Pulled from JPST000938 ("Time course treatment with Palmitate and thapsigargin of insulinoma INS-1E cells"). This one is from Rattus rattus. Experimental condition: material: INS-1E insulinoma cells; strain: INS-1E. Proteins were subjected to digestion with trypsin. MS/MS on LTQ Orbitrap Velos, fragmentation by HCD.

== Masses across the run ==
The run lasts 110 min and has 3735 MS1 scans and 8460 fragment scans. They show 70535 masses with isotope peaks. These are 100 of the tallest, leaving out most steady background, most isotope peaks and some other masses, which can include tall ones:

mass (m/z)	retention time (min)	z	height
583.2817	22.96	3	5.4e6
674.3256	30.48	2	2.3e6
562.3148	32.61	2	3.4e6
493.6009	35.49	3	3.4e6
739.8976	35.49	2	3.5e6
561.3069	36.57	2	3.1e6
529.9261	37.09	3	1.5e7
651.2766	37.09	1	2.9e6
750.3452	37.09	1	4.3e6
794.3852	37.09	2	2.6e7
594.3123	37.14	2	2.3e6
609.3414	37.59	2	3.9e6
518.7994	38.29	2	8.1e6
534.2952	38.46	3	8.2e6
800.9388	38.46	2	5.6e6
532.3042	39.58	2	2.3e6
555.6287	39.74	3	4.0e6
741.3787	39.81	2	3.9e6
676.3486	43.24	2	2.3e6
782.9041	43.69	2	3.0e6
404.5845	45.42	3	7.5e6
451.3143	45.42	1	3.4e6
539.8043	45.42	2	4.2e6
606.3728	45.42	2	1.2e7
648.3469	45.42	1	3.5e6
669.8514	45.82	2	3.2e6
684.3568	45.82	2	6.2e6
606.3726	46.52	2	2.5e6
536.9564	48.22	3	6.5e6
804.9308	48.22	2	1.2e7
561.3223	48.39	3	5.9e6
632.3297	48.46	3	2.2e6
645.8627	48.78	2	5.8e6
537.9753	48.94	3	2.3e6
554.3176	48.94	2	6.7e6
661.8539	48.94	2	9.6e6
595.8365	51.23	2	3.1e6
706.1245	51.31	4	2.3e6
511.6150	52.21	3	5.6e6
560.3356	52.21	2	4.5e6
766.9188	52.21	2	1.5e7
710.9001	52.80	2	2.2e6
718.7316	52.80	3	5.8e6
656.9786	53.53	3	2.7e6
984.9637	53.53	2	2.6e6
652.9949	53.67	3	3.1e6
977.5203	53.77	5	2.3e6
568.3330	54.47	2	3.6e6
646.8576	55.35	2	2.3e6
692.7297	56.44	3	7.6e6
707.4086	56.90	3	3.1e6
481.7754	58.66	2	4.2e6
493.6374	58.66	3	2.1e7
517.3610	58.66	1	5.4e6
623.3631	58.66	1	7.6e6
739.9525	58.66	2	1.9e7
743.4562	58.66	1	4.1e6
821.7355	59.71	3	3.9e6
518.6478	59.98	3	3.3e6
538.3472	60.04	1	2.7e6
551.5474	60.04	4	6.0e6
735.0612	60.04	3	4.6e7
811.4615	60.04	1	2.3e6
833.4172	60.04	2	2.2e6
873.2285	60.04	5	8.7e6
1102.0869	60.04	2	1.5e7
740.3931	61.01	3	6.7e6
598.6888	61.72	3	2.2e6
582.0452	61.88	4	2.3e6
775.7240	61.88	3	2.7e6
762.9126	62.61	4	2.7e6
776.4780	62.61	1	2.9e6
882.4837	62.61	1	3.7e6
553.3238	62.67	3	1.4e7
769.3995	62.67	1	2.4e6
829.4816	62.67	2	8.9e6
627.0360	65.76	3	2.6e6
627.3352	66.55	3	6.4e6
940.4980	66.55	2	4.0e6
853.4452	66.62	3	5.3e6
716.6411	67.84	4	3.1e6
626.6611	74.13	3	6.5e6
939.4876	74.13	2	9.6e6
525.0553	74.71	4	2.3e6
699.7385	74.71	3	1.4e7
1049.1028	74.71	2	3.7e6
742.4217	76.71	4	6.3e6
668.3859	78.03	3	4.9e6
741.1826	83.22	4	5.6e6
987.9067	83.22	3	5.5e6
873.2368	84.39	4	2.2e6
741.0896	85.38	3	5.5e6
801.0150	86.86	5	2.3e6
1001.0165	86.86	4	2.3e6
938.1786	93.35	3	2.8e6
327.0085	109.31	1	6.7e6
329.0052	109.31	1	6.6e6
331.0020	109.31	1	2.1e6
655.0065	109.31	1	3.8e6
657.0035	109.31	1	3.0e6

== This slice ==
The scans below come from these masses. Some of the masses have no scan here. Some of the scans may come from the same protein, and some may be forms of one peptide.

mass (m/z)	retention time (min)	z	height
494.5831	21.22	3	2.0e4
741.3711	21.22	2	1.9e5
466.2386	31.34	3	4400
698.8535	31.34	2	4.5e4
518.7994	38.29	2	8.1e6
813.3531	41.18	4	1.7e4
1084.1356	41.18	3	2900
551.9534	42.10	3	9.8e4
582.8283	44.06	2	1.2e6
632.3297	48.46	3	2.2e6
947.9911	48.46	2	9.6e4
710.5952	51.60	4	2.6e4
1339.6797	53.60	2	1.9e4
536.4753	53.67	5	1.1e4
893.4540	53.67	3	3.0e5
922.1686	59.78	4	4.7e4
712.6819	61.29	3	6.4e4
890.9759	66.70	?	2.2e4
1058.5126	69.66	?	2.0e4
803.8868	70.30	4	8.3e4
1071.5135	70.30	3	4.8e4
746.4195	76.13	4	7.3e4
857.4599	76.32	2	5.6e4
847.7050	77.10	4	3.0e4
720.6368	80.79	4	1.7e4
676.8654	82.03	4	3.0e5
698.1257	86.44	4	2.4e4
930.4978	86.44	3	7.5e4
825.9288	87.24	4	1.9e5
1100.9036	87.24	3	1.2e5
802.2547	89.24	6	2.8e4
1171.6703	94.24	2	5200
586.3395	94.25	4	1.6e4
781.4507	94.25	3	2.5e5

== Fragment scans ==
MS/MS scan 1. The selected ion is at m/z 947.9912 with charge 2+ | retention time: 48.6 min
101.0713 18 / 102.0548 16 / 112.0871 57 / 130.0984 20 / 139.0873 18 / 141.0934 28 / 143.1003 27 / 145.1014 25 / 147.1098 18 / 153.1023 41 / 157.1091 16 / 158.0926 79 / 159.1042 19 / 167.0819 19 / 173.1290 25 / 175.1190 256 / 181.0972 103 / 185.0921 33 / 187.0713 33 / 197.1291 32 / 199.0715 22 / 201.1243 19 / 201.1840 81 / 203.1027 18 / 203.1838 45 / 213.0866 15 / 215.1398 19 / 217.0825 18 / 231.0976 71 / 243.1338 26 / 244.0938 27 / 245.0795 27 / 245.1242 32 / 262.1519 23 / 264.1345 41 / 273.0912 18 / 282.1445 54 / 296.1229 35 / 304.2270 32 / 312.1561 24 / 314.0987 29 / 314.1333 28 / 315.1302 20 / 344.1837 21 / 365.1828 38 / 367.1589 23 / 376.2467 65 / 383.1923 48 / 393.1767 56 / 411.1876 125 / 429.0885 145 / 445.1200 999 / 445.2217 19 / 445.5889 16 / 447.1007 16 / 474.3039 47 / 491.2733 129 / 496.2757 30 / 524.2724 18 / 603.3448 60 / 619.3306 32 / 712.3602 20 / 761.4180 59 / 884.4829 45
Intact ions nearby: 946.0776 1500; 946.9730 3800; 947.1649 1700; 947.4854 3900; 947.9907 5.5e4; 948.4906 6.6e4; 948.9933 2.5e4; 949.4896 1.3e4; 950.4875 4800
Labelled peaks: y1 +R 175.12 | y6 761.42 | b1 +[iTRAQ8plex]-A 376.25 | b2 +D 491.27 | b3 +Q 619.33 | y1-H2O 157.11 | y1-NH3 158.09 | imm. Q 101.07 | imm. E 102.05 | imm. R-NH3 112.09
Interpretation: [iTRAQ8plex]-ADQLADESLESTRR
P(correct): 90%

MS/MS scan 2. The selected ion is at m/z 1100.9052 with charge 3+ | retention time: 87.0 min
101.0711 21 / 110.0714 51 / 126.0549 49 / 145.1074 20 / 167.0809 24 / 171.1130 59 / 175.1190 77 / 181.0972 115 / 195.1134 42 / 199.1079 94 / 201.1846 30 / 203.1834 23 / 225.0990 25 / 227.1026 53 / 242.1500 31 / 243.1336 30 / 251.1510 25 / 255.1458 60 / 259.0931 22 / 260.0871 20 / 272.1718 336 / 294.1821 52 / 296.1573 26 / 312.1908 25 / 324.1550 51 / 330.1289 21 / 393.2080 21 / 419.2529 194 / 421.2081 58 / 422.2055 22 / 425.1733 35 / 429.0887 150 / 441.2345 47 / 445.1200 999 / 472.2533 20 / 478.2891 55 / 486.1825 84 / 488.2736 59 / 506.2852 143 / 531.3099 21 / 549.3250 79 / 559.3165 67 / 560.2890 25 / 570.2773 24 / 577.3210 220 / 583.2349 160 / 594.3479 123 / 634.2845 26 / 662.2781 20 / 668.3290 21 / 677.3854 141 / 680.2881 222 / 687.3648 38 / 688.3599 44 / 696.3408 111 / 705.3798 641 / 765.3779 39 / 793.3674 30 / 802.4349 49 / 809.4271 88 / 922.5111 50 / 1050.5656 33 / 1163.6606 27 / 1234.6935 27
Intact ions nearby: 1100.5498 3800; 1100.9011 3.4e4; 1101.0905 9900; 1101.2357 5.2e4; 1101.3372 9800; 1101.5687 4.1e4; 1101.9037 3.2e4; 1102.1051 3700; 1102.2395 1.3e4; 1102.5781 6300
Labelled peaks: y1 +R 175.12 | y2 +P 272.17 | y4 +AE 472.25 | y6 +HS 696.34 | y7 +I 809.43 | y8 +I 922.51 | y9 +Q 1050.57 | y10 +L 1163.66 | y11 +A 1234.69 | b1 +[iTRAQ8plex]-N 419.25 | b2 +S 506.29 | b3 +A 577.32 | b4 +Q 705.38 | b5 +P 802.43 | y2-NH3 255.15 | b2-H2O 488.27 | b3-H2O 559.32 | b3-NH3 560.29 | b4-H2O 687.36 | b4-NH3 688.36 | a2 478.29 | a3 549.33 | a4 677.39 | int PT-CO 171.11 | int PT-H2O 181.10 | int PP 195.11 | int PT 199.11 | int HS 225.10 | int PE 227.10 | int LQ 242.15 | int IE 243.13 | int IH 251.15 | int EE 259.09 | int SGD 260.09 | int LPT-H2O 294.18 | int LPT 312.19 | int PPE 324.16 | int EEA 330.13 | int PPPE 421.21 | int HSAE 425.17 | int PTIE 441.23 | int PESGD 486.18 | int PTIEE 570.28 | int PPESGD 583.23 | imm. Q 101.07 | imm. H 110.07 | int PPPE M+1 422.21
Interpretation: [iTRAQ8plex]-NSAQPPPESGDLPTIEEALQIIHSAEPR
P(correct): 99%

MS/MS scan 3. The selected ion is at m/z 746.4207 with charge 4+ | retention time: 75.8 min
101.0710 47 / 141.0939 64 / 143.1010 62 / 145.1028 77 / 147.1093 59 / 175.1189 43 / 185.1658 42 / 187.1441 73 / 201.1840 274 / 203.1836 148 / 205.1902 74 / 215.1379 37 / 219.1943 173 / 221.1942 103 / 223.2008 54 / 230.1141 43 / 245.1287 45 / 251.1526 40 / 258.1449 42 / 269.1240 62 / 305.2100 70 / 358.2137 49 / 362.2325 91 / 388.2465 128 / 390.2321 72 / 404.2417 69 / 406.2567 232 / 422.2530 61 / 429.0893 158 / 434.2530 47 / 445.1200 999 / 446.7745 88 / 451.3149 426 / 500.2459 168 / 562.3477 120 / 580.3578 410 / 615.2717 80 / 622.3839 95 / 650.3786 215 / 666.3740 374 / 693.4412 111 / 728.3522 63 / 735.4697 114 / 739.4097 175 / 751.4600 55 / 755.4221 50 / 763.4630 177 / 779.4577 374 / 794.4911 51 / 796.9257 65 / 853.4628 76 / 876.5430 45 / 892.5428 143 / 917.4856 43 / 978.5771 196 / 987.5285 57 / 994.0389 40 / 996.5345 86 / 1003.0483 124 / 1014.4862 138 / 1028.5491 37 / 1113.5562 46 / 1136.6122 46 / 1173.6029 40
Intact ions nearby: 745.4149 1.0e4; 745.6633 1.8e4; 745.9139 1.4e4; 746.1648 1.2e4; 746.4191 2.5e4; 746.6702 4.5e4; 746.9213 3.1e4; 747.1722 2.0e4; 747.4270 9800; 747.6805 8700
Labelled peaks: y1 +K[iTRAQ8plex] 451.31 | y2 +E 580.36 | y3 +I 693.44 | y4 +T 794.49 | y6 +PS 978.58 | y10++ 739.41 | y11++ +D 796.93 | y12++ +I 853.46 | y13++ +Q 917.49 | y15++ +GT 996.53 | b1 +[iTRAQ8plex]-T 406.26 | b3 +P[Oxidation]F 666.37 | b4 +L 779.46 | b5 +L 892.54 | b15++ 1003.05 | y2-H2O 562.35 | y15-H2O++ 987.53 | b15-H2O++ 994.04 | b18-H2O++ 1136.61 | a4 751.46 | int TI-CO 187.14 | int TI 215.14 | int TQ 230.11 | int VGT 258.14 | int DLRD 500.25 | imm. Q 101.07 | intact tag 305.21
Interpretation: [iTRAQ8plex]-TP[Oxidation]FLLVGTQIDLRDDPSTIEK[iTRAQ8plex]
P(correct): 70%

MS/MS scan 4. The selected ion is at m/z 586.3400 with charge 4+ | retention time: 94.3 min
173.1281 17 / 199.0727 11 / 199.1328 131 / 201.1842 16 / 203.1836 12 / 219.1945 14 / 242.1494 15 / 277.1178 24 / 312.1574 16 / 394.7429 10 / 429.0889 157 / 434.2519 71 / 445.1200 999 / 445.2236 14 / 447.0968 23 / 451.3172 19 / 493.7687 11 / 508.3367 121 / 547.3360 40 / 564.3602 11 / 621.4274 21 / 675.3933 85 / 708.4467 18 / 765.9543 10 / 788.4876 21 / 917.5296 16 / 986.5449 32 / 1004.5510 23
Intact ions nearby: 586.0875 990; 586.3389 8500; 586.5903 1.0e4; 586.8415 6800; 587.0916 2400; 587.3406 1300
Labelled peaks: y1 +K[iTRAQ8plex] 451.32 | y2 +G 508.34 | y3 +L 621.43 | y4 +S 708.45 | b1 +[iTRAQ8plex]-E 434.25 | b2 +L 547.34 | b3 +Q 675.39 | b4 +L 788.49 | b5 +E 917.53 | b6 +S 1004.55 | b6-H2O 986.54 | int LGA 242.15
Interpretation: [iTRAQ8plex]-ELQLESLLGAFESLGK[iTRAQ8plex]
P(correct): 99%

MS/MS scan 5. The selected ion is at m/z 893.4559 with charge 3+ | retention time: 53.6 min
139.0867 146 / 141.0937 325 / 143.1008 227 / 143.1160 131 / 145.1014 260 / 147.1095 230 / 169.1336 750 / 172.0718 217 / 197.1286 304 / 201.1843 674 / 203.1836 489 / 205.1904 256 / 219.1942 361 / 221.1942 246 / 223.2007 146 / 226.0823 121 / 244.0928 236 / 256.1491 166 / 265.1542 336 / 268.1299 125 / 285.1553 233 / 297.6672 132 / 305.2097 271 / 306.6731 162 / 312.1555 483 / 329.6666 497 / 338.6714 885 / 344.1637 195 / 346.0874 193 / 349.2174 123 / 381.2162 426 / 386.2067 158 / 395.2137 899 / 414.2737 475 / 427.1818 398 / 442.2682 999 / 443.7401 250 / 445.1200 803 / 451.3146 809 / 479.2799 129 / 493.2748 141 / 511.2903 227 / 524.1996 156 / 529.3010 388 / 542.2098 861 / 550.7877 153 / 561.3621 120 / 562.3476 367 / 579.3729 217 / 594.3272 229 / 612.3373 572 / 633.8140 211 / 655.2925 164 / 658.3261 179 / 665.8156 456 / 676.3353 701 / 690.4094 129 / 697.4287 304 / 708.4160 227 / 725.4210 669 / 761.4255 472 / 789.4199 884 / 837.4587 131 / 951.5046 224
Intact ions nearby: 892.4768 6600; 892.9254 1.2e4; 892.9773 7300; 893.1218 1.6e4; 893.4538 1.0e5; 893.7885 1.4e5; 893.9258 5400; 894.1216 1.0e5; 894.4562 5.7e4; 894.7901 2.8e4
Labelled peaks: y1 +K[iTRAQ8plex] 451.31 | y2 +Q 579.37 | y3 +E 708.42 | y4 +E 837.46 | y5 +N 951.50 | b1 +[iTRAQ8plex]-H 442.27 | b2 +S 529.30 | b2++ 265.15 | b3 +M[Oxidation] 676.34 | b3++ 338.67 | b4 +L 789.42 | b4++ 395.21 | b5++ +P 443.74 | b6++ +V 493.27 | b7++ +D 550.79 | b9++ +DD 665.82 | y2-H2O 561.36 | y2-NH3 562.35 | y3-H2O 690.41 | b2-H2O 511.29 | b2-H2O++ 256.15 | b3-CH4SO 612.34 | b3-H2O 658.33 | b3-H2O++ 329.67 | b4-CH4SO 725.42 | b4-H2O++ 386.21 | a1 414.27 | a4 761.43 | int PV-CO 169.13 | int NG 172.07 | int PV 197.13 | int NE-H2O 226.08 | int NE 244.09 | int ING 285.16 | int PVD 312.16 | int DDD 346.09 | int PVDD 427.18 | int PVDDD 542.21 | int PVDDDI 655.29 | intact tag 305.21
Interpretation: [iTRAQ8plex]-HSM[Oxidation]LPVDDDINGLNEEQK[iTRAQ8plex]
P(correct): 99%

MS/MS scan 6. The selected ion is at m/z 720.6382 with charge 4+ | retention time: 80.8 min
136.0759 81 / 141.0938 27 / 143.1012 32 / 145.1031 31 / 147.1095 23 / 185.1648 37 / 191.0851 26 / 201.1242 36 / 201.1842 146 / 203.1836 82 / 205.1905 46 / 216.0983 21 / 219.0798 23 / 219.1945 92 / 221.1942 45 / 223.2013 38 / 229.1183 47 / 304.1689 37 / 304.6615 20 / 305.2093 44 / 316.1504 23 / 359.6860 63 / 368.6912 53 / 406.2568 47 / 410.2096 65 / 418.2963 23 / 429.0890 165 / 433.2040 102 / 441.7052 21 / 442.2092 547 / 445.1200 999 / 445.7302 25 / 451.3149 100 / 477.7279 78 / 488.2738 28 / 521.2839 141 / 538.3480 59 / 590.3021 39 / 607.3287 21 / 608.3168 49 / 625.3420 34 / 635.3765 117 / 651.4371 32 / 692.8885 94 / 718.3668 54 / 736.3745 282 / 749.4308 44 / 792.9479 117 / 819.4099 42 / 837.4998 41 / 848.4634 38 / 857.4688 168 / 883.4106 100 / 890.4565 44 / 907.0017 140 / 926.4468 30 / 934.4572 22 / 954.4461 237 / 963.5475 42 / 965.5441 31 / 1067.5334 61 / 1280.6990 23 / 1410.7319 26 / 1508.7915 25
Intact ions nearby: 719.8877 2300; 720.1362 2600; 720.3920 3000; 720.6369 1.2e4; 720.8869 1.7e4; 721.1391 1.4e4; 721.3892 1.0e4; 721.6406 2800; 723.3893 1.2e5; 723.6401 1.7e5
Labelled peaks: y1 +K[iTRAQ8plex] 451.31 | y2 +S 538.35 | y3 +I 651.44 | y5 +GE 837.50 | y8++ +YLR 635.38 | y9++ +D 692.89 | y10++ +L 749.43 | y11++ +S 792.95 | y12++ +E 857.47 | y13++ +V 907.00 | y14++ +L 963.55 | b1 +[iTRAQ8plex]-T 406.26 | b2 +D 521.28 | b3 +S 608.32 | b4 +Q 736.37 | b5 +M[Oxidation] 883.41 | b6 +A 954.45 | b7 +L 1067.53 | y12-H2O++ 848.46 | b3-H2O 590.30 | b4-H2O 718.37 | b5-CH4SO 819.41 | b6-CH4SO 890.46 | a6 926.45 | int VES 316.15 | imm. Y 136.08 | intact tag 305.21
Interpretation: [iTRAQ8plex]-TDSQM[Oxidation]ALVESLDYLRGEISK[iTRAQ8plex]
P(correct): 99%

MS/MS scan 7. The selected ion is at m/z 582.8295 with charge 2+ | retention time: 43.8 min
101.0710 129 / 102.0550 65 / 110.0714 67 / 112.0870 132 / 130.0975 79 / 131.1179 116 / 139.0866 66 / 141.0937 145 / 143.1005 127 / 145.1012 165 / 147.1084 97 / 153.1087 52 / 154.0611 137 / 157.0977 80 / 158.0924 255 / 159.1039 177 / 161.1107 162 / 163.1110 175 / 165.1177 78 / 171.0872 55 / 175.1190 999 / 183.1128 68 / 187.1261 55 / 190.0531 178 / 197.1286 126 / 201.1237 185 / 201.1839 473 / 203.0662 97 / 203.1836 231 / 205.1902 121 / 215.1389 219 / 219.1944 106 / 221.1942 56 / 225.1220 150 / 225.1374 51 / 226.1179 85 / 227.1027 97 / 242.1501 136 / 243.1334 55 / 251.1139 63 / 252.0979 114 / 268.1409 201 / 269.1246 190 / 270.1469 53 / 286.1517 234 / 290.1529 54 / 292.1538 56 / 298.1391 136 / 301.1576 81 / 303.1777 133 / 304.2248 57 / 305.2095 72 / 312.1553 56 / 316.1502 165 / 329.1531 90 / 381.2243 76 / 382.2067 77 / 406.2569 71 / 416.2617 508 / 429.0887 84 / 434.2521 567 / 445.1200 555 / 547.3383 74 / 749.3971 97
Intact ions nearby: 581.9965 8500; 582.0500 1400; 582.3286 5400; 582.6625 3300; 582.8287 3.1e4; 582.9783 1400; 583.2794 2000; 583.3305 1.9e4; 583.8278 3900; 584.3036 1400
Labelled peaks: y1 +R 175.12 | y2 +Q 303.18 | y3 +L 416.26 | b1 +[iTRAQ8plex]-E 434.25 | b2 +L 547.34 | b4 +SD 749.40 | y1-NH3 158.09 | y2-NH3 286.15 | a1 406.26 | int LSD-H2O 298.14 | int LSD 316.15 | imm. Q 101.07 | imm. E 102.06 | imm. R-NH3 112.09 | intact tag 305.21
Interpretation: [iTRAQ8plex]-ELSDLQR
P(correct): 50%
Competing matches: [iTRAQ8plex]-EISDIQR (50%)

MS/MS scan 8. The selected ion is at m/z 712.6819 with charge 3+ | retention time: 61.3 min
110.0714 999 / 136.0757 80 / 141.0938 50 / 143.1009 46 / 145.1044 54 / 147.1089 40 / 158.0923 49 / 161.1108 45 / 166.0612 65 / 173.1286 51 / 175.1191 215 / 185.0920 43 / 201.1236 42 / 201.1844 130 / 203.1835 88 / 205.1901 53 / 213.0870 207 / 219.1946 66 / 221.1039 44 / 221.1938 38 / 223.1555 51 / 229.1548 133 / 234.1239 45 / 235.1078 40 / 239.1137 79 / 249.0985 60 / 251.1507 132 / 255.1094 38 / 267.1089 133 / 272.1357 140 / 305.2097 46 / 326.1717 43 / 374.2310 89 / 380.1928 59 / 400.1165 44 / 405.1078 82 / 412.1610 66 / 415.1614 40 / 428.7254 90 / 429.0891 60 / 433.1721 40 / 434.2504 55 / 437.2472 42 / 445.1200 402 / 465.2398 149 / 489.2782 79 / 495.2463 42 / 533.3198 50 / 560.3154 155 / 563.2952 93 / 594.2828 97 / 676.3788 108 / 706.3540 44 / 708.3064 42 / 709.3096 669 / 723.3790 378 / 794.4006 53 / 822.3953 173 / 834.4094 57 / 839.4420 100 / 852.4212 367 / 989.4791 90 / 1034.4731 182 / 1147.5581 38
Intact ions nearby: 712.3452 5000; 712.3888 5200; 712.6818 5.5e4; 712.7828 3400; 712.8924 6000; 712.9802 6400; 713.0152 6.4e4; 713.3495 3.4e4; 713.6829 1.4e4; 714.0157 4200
Labelled peaks: y1 +R 175.12 | y4 +SIN 489.28 | y5 +A 560.32 | y6 +Y 723.38 | y7 +E 852.42 | y8 +H 989.48 | y8++ 495.25 | b1 +[iTRAQ8plex]-C[Carbamidomethyl] 465.24 | b2 +E 594.28 | b3 +D 709.31 | b4 +L 822.40 | b6 +PD 1034.47 | b7 +L 1147.56 | y1-NH3 158.09 | y2-NH3 272.14 | y6-NH3 706.35 | y7-H2O 834.41 | a1 437.25 | a4 794.40 | int SI-CO 173.13 | int PD-CO 185.09 | int SI 201.12 | int PD 213.09 | int LH-CO 223.16 | int YA 235.11 | int HE-CO 239.11 | int HE-H2O 249.10 | int LH 251.15 | int HE 267.11 | int DLP 326.17 | int LHE 380.19 | imm. H 110.07 | imm. Y 136.08 | intact tag 305.21
Interpretation: [iTRAQ8plex]-C[Carbamidomethyl]EDLPDLHEYASINR
P(correct): 99%

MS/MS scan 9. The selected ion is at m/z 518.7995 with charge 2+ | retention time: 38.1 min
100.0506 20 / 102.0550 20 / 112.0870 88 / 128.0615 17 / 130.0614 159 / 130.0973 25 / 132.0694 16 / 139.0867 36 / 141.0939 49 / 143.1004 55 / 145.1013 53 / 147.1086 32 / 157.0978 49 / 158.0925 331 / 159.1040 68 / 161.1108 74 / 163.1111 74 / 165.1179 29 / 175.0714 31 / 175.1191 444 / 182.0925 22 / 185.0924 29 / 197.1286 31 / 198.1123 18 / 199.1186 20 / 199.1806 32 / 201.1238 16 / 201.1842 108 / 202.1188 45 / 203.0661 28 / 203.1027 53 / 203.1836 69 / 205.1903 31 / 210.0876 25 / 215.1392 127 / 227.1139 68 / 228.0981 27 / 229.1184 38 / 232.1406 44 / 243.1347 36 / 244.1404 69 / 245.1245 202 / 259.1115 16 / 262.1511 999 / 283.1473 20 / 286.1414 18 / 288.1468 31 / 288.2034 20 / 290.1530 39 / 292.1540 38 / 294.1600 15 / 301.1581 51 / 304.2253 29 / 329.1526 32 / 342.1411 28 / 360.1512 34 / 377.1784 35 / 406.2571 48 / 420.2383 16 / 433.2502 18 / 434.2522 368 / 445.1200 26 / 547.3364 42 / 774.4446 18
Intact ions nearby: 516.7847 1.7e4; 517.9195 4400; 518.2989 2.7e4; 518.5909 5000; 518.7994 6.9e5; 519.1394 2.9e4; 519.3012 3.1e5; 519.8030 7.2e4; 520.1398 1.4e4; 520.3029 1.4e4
Labelled peaks: -
Interpretation: no confident match

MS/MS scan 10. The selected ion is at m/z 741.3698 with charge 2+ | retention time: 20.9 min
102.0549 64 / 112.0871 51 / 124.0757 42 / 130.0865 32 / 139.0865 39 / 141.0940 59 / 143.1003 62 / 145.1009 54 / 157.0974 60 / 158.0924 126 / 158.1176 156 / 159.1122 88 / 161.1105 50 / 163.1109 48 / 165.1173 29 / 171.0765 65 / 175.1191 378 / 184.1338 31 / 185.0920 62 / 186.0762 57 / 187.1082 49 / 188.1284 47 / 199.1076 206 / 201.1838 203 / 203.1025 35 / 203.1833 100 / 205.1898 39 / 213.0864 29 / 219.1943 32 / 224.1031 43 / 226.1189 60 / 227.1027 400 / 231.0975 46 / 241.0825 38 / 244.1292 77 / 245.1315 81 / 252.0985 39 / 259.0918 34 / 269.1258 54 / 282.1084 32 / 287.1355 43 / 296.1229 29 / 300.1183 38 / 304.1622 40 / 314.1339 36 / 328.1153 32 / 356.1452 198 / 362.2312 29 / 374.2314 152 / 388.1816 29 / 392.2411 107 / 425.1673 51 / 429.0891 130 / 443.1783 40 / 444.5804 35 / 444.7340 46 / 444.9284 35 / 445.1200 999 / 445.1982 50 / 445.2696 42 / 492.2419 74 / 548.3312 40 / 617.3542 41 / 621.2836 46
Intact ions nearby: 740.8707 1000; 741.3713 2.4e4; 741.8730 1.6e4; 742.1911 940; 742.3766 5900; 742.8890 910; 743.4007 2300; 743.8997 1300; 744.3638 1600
Labelled peaks: y1 +R 175.12 | y2 +E 304.16 | y4 +ST 492.24 | y5 +E 621.28 | b1 +[iTRAQ8plex]-S 392.24 | b3 +VG 548.33 | y1-NH3 158.09 | y2-NH3 287.14 | y3-NH3 388.18 | b4-H2O 617.35 | imm. E 102.05 | imm. R-NH3 112.09
Interpretation: [iTRAQ8plex]-SVGSPEESTER
P(correct): 99%

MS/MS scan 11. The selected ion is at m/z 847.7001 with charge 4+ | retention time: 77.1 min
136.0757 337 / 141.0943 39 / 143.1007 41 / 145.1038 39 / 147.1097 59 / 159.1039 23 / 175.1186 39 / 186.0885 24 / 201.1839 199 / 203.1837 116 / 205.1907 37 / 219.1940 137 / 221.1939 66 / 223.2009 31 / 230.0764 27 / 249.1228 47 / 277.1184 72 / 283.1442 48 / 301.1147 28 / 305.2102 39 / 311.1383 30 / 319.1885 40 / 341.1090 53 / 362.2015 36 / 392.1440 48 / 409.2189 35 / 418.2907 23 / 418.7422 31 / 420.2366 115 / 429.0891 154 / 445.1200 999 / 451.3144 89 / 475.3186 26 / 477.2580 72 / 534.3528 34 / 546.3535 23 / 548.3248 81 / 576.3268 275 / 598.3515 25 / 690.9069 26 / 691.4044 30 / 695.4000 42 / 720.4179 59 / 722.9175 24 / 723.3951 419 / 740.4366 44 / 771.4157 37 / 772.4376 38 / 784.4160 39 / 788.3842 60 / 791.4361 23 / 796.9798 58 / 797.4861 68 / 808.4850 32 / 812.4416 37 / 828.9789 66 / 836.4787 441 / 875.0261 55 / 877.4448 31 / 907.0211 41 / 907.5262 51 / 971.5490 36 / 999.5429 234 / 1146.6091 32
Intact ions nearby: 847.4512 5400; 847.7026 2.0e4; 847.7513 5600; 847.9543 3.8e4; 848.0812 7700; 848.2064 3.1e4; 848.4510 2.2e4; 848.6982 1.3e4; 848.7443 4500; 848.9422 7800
Labelled peaks: y1 +K[iTRAQ8plex] 451.31 | y2 +M[Oxidation] 598.35 | y4 +GE 784.42 | y8++ 772.44 | y9++ +I 828.98 | y11++ +GV 907.02 | b1 +[iTRAQ8plex]-D 420.24 | b2 +G 477.26 | b3 +V 576.33 | b4 +F 723.40 | b5 +L 836.48 | b6 +Y 999.54 | b7 +F 1146.61 | y2-CH4SO 534.35 | y4-CH4SO 720.42 | y8-CH4SO++ 740.44 | y9-CH4SO++ 796.98 | y11-CH4SO++ 875.03 | a4 695.40 | a5 808.49 | a6 971.55 | int NA 186.09 | int DN 230.08 | int FE-CO 249.12 | int FE 277.12 | int YF-CO 283.14 | int DNA 301.11 | int YF 311.14 | int FED 392.14 | imm. Y 136.08 | intact tag 305.21 | y9-CH4SO++ M+1 797.49 | y11++ M+1 907.53
Interpretation: [iTRAQ8plex]-DGVFLYFEDNAGVIVNNK[iTRAQ8plex]GEM[Oxidation]K[iTRAQ8plex]
P(correct): 90%

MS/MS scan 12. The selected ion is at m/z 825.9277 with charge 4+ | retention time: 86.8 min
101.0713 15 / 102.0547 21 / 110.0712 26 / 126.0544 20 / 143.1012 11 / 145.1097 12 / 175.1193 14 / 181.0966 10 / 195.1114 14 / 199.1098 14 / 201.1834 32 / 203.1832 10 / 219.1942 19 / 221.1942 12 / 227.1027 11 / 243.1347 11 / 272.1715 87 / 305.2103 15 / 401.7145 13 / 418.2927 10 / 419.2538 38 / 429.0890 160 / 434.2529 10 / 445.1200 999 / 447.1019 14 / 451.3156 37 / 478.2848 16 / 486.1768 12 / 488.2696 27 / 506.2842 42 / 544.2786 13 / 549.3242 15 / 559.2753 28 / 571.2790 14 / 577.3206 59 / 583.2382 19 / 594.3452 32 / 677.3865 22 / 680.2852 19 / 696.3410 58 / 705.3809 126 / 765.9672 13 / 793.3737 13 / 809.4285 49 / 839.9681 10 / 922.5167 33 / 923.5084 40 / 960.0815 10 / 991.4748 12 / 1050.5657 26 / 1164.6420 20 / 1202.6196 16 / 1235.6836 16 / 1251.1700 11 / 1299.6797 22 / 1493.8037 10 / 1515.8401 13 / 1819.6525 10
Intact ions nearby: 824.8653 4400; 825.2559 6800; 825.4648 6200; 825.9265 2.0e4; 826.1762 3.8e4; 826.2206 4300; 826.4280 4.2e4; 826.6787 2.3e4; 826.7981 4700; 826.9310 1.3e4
Same neutral mass as scan 2, at another charge and at about the same time. Recurring here: that scan's b3, b4, y1, y2, y6, y7, y8 and y9.
Labelled peaks: y1 +R 175.12 | y2 +P 272.17 | y5 +SAE 559.28 | y6 +H 696.34 | y7 +I 809.43 | y8 +I 922.52 | y9 +Q 1050.57 | b1 +[iTRAQ8plex]-N 419.25 | b2 +S 506.28 | b3 +A 577.32 | b4 +Q 705.38 | b2-H2O 488.27 | a2 478.28 | a3 549.32 | a4 677.39 | int PESGD 486.18 | int PPESGD 583.24 | imm. Q 101.07 | imm. E 102.05 | imm. H 110.07 | intact tag 305.21
Interpretation: [iTRAQ8plex]-NSAQPPPESGDLPTIEEALQIIHSAEPR
P(correct): 90%

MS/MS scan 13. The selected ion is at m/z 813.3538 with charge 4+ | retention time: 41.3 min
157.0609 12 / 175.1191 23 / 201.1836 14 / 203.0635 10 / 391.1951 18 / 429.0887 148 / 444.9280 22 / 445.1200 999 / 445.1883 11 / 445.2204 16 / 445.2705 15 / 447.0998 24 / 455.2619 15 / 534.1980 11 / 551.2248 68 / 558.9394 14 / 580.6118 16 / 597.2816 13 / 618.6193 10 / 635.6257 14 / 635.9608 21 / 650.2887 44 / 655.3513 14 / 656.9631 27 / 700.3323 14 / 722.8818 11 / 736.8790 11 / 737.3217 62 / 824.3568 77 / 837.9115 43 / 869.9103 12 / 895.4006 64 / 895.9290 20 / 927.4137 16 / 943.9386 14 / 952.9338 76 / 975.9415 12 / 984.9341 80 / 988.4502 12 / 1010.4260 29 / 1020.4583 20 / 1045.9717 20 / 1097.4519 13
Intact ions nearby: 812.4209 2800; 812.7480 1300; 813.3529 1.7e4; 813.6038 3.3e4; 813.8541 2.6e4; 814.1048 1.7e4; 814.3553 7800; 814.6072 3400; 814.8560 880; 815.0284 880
Labelled peaks: y1 +R 175.12 | y3 +SE 391.20 | y4 +C[Carbamidomethyl] 551.22 | y5 +V 650.29 | y6 +S 737.32 | y7 +S 824.36 | y8 +A 895.40 | y9 +D 1010.43 | y10 +S 1097.45 | b4++ 455.26 | b11++ 869.91 | b12++ +D 927.41 | b12+++ 618.62 | b13++ +D 984.93 | b13+++ 656.96 | b14++ +A 1020.46 | y4-NH3 534.20 | b13-H2O++ 975.94
Interpretation: [iTRAQ8plex]-RRYEPYGM[Oxidation]YSDDDANSDASSVC[Carbamidomethyl]SER
P(correct): 99%

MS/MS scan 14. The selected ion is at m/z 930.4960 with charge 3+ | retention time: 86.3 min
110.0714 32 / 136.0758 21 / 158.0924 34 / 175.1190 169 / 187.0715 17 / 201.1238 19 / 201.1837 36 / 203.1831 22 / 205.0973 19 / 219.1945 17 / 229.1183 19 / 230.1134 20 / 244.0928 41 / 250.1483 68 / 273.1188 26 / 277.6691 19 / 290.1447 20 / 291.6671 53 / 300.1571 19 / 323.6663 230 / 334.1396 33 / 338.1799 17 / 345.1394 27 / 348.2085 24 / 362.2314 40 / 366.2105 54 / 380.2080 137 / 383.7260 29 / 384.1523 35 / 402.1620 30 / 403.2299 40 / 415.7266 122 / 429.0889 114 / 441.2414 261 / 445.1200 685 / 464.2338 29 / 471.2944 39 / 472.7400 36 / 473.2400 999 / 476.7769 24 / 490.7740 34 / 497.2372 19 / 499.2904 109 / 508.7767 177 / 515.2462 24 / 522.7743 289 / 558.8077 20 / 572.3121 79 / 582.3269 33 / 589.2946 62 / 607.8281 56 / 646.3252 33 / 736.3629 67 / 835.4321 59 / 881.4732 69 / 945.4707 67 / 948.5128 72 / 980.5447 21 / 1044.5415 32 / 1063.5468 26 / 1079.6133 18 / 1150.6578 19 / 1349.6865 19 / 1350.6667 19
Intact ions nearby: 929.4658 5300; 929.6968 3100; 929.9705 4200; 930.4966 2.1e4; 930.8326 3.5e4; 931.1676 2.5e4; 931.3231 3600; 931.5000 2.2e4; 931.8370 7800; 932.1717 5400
Labelled peaks: y1 +R 175.12 | y2 +D 290.14 | y3 +I 403.23 | y5 +GE 589.29 | y6 +F 736.36 | y7 +V 835.43 | y8 +I 948.51 | y9 +D 1063.55 | y12 +GTQ 1349.69 | b1 +[iTRAQ8plex]-G 362.23 | b2 +H 499.29 | b2++ 250.15 | b3 +M[Oxidation] 646.33 | b3++ 323.67 | b4++ +L 380.21 | b5++ +A 415.73 | b6 +D 945.47 | b6++ 473.24 | b7 +V 1044.54 | b7++ 522.77 | b8++ +V 572.31 | b9++ +A 607.83 | y1-NH3 158.09 | y2-NH3 273.12 | y4-NH3 515.25 | b3-CH4SO 582.33 | b6-CH4SO 881.47 | b6-H2O++ 464.23 | b7-CH4SO 980.54 | b8-CH4SO 1079.61 | b9-CH4SO 1150.66 | a2 471.29 | int AD 187.07 | int DI-CO 201.12 | int FG 205.10 | int DI 229.12 | int TQ 230.11 | int QD 244.09 | int LAD 300.16 | int FGE 334.14 | int TQD 345.14 | int GTQD 402.16 | imm. H 110.07
Interpretation: [iTRAQ8plex]-GHM[Oxidation]LADVVAIIGTQDIVFGEIDR
P(correct): 99%

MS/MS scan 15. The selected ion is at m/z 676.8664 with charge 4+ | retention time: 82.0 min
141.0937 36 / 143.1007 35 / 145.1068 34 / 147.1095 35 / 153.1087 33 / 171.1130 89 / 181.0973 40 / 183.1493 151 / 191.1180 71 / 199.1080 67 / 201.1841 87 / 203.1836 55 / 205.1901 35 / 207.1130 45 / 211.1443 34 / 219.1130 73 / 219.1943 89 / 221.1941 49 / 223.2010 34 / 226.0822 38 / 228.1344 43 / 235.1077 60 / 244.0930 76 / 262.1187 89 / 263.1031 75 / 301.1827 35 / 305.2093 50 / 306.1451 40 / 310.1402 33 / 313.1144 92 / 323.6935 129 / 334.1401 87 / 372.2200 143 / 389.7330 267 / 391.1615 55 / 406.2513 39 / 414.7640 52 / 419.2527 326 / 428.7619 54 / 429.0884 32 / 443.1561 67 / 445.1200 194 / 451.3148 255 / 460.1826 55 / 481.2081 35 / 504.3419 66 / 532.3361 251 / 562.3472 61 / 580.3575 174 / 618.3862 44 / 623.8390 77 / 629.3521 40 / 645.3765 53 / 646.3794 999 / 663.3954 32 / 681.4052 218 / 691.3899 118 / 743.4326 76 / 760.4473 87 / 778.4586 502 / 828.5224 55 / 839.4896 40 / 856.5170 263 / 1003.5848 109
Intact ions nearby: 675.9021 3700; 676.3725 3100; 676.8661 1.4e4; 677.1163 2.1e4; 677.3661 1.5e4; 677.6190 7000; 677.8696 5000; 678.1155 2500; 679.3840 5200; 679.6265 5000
Labelled peaks: y1 +K[iTRAQ8plex] 451.31 | y2 +E 580.36 | y3 +T 681.41 | y4 +P 778.46 | y4++ 389.73 | b1 +[iTRAQ8plex]-N 419.25 | b2 +L 532.34 | b3 +N 646.38 | b4 +P 743.43 | b5 +I 856.52 | b6 +F 1003.58 | y2-H2O 562.35 | y3-H2O 663.40 | y4-H2O 760.45 | b3-NH3 629.35 | b5-NH3 839.49 | a2 504.34 | a3 618.39 | a5 828.52 | int PT-CO 171.11 | int PT-H2O 181.10 | int PI-CO 183.15 | int FA-CO 191.12 | int PT 199.11 | int SF-CO 207.11 | int PI 211.14 | int FA 219.11 | int NE-H2O 226.08 | int LN 228.13 | int SF 235.11 | int NE 244.09 | int FN 262.12 | int FD 263.10 | int SFA 306.15 | int AFD 334.14 | int FNE 391.16 | int FAFD 481.21 | intact tag 305.21
Interpretation: [iTRAQ8plex]-NLNPIFNESFAFDIPTEK[iTRAQ8plex]
P(correct): 99%

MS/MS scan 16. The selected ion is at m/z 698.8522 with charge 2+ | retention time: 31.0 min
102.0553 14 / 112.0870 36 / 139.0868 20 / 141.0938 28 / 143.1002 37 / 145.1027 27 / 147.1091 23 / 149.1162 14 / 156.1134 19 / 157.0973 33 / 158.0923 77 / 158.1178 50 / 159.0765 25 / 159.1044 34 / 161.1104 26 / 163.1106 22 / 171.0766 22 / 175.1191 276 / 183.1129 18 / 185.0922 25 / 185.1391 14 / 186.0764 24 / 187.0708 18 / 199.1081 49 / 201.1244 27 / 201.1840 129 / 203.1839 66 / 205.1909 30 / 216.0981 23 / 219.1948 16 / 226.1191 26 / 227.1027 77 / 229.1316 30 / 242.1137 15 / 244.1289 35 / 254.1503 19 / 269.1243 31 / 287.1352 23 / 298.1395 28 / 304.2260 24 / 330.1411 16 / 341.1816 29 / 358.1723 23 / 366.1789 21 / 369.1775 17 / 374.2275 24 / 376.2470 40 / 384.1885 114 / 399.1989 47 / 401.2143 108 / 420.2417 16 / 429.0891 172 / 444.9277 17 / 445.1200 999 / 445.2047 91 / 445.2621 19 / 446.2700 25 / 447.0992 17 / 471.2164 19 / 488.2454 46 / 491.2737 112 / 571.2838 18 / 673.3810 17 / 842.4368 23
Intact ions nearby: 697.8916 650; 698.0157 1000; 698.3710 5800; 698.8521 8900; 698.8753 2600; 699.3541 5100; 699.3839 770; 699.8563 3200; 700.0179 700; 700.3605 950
Labelled peaks: y1 +R 175.12 | y3 +PE 401.21 | y4 +S 488.25 | b1 +[iTRAQ8plex]-A 376.25 | b2 +D 491.27 | y1-NH3 158.09 | y2-NH3 287.14 | y3-NH3 384.19 | y4-NH3 471.22 | y5-CH4SO 571.28 | y8-CH4SO 842.44 | y8-NH3++ 445.20 | b4-H2O 673.38 | imm. E 102.06 | imm. R-NH3 112.09
Interpretation: [iTRAQ8plex]-ADLSAM[Oxidation]SPER
P(correct): 99%

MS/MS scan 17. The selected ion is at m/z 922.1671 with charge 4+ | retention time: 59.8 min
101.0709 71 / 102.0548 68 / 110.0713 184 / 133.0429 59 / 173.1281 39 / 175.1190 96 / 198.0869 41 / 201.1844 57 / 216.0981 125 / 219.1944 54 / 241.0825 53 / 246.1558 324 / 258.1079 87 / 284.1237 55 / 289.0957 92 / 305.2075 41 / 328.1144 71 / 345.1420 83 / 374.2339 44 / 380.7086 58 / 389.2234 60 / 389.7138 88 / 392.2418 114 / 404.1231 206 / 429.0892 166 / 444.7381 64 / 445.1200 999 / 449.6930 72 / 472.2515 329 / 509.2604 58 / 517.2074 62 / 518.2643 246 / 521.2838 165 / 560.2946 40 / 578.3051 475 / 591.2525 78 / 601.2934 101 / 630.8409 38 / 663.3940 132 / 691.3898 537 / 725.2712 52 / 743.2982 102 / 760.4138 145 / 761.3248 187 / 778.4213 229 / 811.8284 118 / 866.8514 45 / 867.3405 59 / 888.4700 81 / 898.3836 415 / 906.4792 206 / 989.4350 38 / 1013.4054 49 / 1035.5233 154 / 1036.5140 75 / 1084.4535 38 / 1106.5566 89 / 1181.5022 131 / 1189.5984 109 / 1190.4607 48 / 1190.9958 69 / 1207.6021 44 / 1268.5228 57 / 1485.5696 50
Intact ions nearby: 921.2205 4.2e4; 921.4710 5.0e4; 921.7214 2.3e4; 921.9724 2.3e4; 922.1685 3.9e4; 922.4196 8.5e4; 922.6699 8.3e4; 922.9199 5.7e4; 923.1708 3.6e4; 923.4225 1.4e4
Labelled peaks: y1 +R 175.12 | y2 +A 246.16 | y4 +PE 472.25 | y5 +E 601.29 | y6 +C[Carbamidomethyl] 761.32 | y7 +H 898.38 | y7++ 449.69 | y8 +D 1013.41 | y9 +A 1084.45 | y10 +P 1181.50 | y10++ 591.25 | y11 +S 1268.52 | y13 +GC[Carbamidomethyl] 1485.57 | y13++ 743.30 | y14++ +H 811.83 | b1 +[iTRAQ8plex]-S 392.24 | b2 +E 521.28 | b3 +G 578.31 | b4 +L 691.39 | b5 +S 778.42 | b6 +Q 906.48 | b7 +E 1035.52 | b8 +A 1106.56 | b9 +T 1207.60 | y15-H2O++ 866.85 | y15-NH3++ 867.34 | b3-H2O 560.29 | b5-H2O 760.41 | b6-H2O 888.47 | b9-H2O 1189.60 | a4 663.39 | int SQ-H2O 198.09 | int SQ 216.10 | int QE 258.11 | int PAD 284.12 | int C[Carbamidomethyl]Q 289.10 | int SQE 345.14 | int C[Carbamidomethyl]QD 404.12 | int C[Carbamidomethyl]QDL 517.21 | imm. Q 101.07 | imm. E 102.05 | imm. H 110.07 | imm. C(cam) 133.04 | intact tag 305.21 | b7 M+1 1036.51
Interpretation: [iTRAQ8plex]-SEGLSQEATVC[Carbamidomethyl]QDLLQHGC[Carbamidomethyl]SPADHC[Carbamidomethyl]EPEAR
P(correct): 99%

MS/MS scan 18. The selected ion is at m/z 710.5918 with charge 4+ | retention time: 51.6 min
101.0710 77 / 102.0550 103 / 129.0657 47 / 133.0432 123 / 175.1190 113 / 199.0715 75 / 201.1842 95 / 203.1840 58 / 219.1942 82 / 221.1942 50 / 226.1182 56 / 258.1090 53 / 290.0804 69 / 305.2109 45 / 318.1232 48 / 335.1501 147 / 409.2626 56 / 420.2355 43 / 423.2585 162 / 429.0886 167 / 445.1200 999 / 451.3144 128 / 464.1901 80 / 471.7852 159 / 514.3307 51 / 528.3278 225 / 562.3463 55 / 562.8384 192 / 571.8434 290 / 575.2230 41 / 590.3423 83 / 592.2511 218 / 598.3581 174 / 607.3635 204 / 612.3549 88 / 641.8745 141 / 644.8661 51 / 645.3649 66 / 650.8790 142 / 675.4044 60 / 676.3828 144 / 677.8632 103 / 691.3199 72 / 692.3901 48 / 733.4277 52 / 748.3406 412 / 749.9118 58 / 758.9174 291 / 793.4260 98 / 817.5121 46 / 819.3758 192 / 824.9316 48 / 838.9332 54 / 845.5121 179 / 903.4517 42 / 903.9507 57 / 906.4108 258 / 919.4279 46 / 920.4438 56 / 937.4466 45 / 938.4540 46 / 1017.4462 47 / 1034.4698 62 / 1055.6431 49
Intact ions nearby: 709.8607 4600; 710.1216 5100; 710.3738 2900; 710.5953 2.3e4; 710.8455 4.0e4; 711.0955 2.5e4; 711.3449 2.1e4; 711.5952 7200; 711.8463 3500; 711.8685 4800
Labelled peaks: y1 +R 175.12 | y2 +C[Carbamidomethyl] 335.15 | y3 +E 464.19 | y4 +Q 592.25 | y5 +V 691.32 | y6 +G 748.34 | y7 +A 819.38 | y8 +S 906.41 | y9 +Q 1034.47 | b3 +[iTRAQ8plex]-VRD 675.40 | b5 +GL 845.51 | b5++ 423.26 | b6++ +P 471.79 | b7 +L 1055.64 | b7++ 528.33 | b8++ +S 571.84 | b9++ +A 607.36 | b10++ +S 650.88 | b12++ +TD 758.92 | b13++ +C[Carbamidomethyl] 838.93 | b14++ +E 903.45 | y2-NH3 318.12 | y4-NH3 575.22 | y9-NH3 1017.45 | b8-H2O++ 562.84 | b9-H2O++ 598.36 | b10-H2O++ 641.87 | b11-H2O++ 692.39 | b12-H2O++ 749.91 | a5 817.51 | int AG 129.07 | int EQ 258.11 | int C[Carbamidomethyl]E 290.08 | imm. Q 101.07 | imm. E 102.06 | imm. C(cam) 133.04 | intact tag 305.21 | b14++ M+1 903.95
Interpretation: [iTRAQ8plex]-VRDGLPLSASTDC[Carbamidomethyl]EQSAGVQEC[Carbamidomethyl]R
P(correct): 99%

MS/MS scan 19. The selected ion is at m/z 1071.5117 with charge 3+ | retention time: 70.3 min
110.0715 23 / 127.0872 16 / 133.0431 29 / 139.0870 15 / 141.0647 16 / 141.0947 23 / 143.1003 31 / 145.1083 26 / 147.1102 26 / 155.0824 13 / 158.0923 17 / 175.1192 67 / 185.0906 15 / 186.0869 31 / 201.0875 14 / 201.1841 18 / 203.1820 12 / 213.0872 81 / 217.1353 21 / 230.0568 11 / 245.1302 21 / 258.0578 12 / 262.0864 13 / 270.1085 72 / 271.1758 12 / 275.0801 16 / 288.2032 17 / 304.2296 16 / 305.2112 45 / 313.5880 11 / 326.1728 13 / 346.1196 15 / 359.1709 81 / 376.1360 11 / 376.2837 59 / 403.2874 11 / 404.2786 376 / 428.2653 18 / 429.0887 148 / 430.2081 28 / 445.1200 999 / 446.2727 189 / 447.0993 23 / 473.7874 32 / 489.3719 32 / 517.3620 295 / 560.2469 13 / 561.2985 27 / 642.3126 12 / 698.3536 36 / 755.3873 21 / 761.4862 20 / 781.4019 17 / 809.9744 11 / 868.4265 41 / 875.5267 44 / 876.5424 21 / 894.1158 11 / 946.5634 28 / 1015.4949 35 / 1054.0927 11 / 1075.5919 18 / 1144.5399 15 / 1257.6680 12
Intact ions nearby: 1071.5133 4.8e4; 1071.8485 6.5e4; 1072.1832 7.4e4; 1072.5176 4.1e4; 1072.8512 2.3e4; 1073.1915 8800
Labelled peaks: y1 +R 175.12 | y2 +I 288.20 | y4 +GT 446.27 | y5 +D 561.30 | y6 +H 698.35 | b1 +[iTRAQ8plex]-V 404.28 | b2 +L 517.36 | b4 +PF 761.49 | b5 +N 875.53 | b6 +A 946.56 | b7 +E 1075.59 | y1-NH3 158.09 | y2-NH3 271.18 | y4-H2O 428.27 | y7-CH4SO 781.40 | y8-CH4SO 868.43 | y9-CH4SO 1015.49 | y10-CH4SO 1144.54 | a1 376.28 | a2 489.37 | int GPD 270.11 | int PDL 326.17 | int C[Carbamidomethyl]NA 346.12 | int PFN 359.17 | int PFNA 430.21 | imm. H 110.07 | imm. C(cam) 133.04 | intact tag 305.21 | b5 M+1 876.54
Interpretation: [iTRAQ8plex]-VLPFNAETC[Carbamidomethyl]NATGPDLEFSM[Oxidation]HDGTIR
P(correct): 90%

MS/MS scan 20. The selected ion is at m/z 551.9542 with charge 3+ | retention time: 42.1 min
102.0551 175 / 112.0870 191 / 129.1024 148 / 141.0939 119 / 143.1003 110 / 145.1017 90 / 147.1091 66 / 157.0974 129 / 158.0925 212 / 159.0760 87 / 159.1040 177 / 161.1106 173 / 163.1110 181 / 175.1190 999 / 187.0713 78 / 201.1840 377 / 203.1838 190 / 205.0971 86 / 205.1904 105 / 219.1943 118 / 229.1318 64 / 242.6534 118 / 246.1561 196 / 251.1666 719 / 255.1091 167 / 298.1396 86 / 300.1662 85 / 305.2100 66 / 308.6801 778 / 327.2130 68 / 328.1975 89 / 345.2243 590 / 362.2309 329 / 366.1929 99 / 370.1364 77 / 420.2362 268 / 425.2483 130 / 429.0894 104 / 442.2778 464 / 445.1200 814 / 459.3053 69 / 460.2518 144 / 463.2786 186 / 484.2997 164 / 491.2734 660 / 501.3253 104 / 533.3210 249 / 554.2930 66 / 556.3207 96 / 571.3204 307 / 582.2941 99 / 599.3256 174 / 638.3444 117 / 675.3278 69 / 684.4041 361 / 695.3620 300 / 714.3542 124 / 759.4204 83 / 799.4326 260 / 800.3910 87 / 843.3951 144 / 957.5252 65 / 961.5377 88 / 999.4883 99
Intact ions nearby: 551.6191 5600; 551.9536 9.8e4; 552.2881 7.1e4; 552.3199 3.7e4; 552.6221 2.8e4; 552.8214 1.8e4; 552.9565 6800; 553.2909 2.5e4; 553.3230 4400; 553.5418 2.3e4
Labelled peaks: y1 +R 175.12 | y2 +A 246.16 | y3 +V 345.22 | y4 +R 501.33 | y4++ 251.17 | y5++ +D 308.68 | y6++ +D 366.19 | y10++ 582.29 | b1 +[iTRAQ8plex]-G 362.23 | b2 +E 491.27 | b3 +F 638.34 | b4 +G 695.36 | y1-NH3 158.09 | y2-NH3 229.13 | y3-H2O 327.21 | y3-NH3 328.20 | y4-NH3 484.30 | y4-NH3++ 242.65 | y5-NH3 599.33 | y5-NH3++ 300.17 | y6-NH3 714.35 | y7-NH3 843.40 | y9-NH3 999.49 | a2 463.28 | int GV-CO 129.10 | int GV 157.10 | int FG 205.10 | imm. E 102.06 | imm. R-NH3 112.09 | intact tag 305.21
Interpretation: [iTRAQ8plex]-GEFGVEDDRVAR
P(correct): 99%

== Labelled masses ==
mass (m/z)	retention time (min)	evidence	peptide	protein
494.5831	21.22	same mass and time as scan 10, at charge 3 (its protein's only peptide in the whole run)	[iTRAQ8plex]-SVGSPEESTER	Ncoa7 (rests on one peptide)
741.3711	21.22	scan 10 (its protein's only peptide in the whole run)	[iTRAQ8plex]-SVGSPEESTER	Ncoa7 (rests on one peptide)
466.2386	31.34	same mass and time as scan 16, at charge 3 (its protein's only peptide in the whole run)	[iTRAQ8plex]-ADLSAM[Oxidation]SPER	Serpinb9 (rests on one peptide)
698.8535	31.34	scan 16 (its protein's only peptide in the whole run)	[iTRAQ8plex]-ADLSAM[Oxidation]SPER	Serpinb9 (rests on one peptide)
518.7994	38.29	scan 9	not assigned	-
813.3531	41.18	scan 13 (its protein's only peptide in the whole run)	[iTRAQ8plex]-RRYEPYGM[Oxidation]YSDDDANSDASSVC[Carbamidomethyl]SER	Clasp1 (rests on one peptide)
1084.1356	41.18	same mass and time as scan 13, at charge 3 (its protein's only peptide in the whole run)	[iTRAQ8plex]-RRYEPYGM[Oxidation]YSDDDANSDASSVC[Carbamidomethyl]SER	Clasp1 (rests on one peptide)
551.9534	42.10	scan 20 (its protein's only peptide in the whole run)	[iTRAQ8plex]-GEFGVEDDRVAR	Gcc1 (rests on one peptide)
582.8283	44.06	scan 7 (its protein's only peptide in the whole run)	[iTRAQ8plex]-ELSDLQR (I or L uncertain)	Ube2d1 (rests on one peptide)
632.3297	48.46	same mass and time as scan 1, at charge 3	[iTRAQ8plex]-ADQLADESLESTRR	Snap25
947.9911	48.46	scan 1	[iTRAQ8plex]-ADQLADESLESTRR	Snap25
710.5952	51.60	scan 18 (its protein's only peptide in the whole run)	[iTRAQ8plex]-VRDGLPLSASTDC[Carbamidomethyl]EQSAGVQEC[Carbamidomethyl]R	Sec22a (rests on one peptide)
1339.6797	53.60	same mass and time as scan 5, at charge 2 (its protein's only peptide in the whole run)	[iTRAQ8plex]-HSM[Oxidation]LPVDDDINGLNEEQK[iTRAQ8plex]	Ivd (rests on one peptide)
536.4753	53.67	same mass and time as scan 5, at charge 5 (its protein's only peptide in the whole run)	[iTRAQ8plex]-HSM[Oxidation]LPVDDDINGLNEEQK[iTRAQ8plex]	Ivd (rests on one peptide)
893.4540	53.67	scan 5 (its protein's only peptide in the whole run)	[iTRAQ8plex]-HSM[Oxidation]LPVDDDINGLNEEQK[iTRAQ8plex]	Ivd (rests on one peptide)
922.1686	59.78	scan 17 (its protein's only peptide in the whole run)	[iTRAQ8plex]-SEGLSQEATVC[Carbamidomethyl]QDLLQHGC[Carbamidomethyl]SPADHC[Carbamidomethyl]EPEAR	Usp36 (rests on one peptide)
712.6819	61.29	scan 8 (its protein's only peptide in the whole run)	[iTRAQ8plex]-C[Carbamidomethyl]EDLPDLHEYASINR	Epc1 (rests on one peptide)
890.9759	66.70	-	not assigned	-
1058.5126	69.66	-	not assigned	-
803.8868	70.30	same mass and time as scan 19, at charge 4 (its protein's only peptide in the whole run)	[iTRAQ8plex]-VLPFNAETC[Carbamidomethyl]NATGPDLEFSM[Oxidation]HDGTIR	Wdr47 (rests on one peptide)
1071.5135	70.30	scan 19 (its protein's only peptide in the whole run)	[iTRAQ8plex]-VLPFNAETC[Carbamidomethyl]NATGPDLEFSM[Oxidation]HDGTIR	Wdr47 (rests on one peptide)
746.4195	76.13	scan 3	[iTRAQ8plex]-TP[Oxidation]FLLVGTQIDLRDDPSTIEK[iTRAQ8plex] (uncertain)	Cdc42, if the peptide is right
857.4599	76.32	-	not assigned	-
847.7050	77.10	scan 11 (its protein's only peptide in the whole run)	[iTRAQ8plex]-DGVFLYFEDNAGVIVNNK[iTRAQ8plex]GEM[Oxidation]K[iTRAQ8plex]	Rpl23 (rests on one peptide)
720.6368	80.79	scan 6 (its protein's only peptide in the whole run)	[iTRAQ8plex]-TDSQM[Oxidation]ALVESLDYLRGEISK[iTRAQ8plex]	Mdn1 (rests on one peptide)
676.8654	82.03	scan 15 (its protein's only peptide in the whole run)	[iTRAQ8plex]-NLNPIFNESFAFDIPTEK[iTRAQ8plex]	Syt7 (rests on one peptide)
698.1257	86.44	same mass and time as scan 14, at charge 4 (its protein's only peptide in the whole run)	[iTRAQ8plex]-GHM[Oxidation]LADVVAIIGTQDIVFGEIDR	Ndufs2 (rests on one peptide)
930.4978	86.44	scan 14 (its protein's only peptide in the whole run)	[iTRAQ8plex]-GHM[Oxidation]LADVVAIIGTQDIVFGEIDR	Ndufs2 (rests on one peptide)
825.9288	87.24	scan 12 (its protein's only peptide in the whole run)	[iTRAQ8plex]-NSAQPPPESGDLPTIEEALQIIHSAEPR	Camsap3 (rests on one peptide)
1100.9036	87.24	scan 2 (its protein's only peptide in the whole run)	[iTRAQ8plex]-NSAQPPPESGDLPTIEEALQIIHSAEPR	Camsap3 (rests on one peptide)
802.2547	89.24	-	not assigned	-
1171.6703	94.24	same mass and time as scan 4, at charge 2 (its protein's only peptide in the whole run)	[iTRAQ8plex]-ELQLESLLGAFESLGK[iTRAQ8plex]	Ecpas (rests on one peptide)
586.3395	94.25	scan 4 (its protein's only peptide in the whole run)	[iTRAQ8plex]-ELQLESLLGAFESLGK[iTRAQ8plex]	Ecpas (rests on one peptide)
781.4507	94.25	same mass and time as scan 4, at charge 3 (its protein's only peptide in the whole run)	[iTRAQ8plex]-ELQLESLLGAFESLGK[iTRAQ8plex]	Ecpas (rests on one peptide)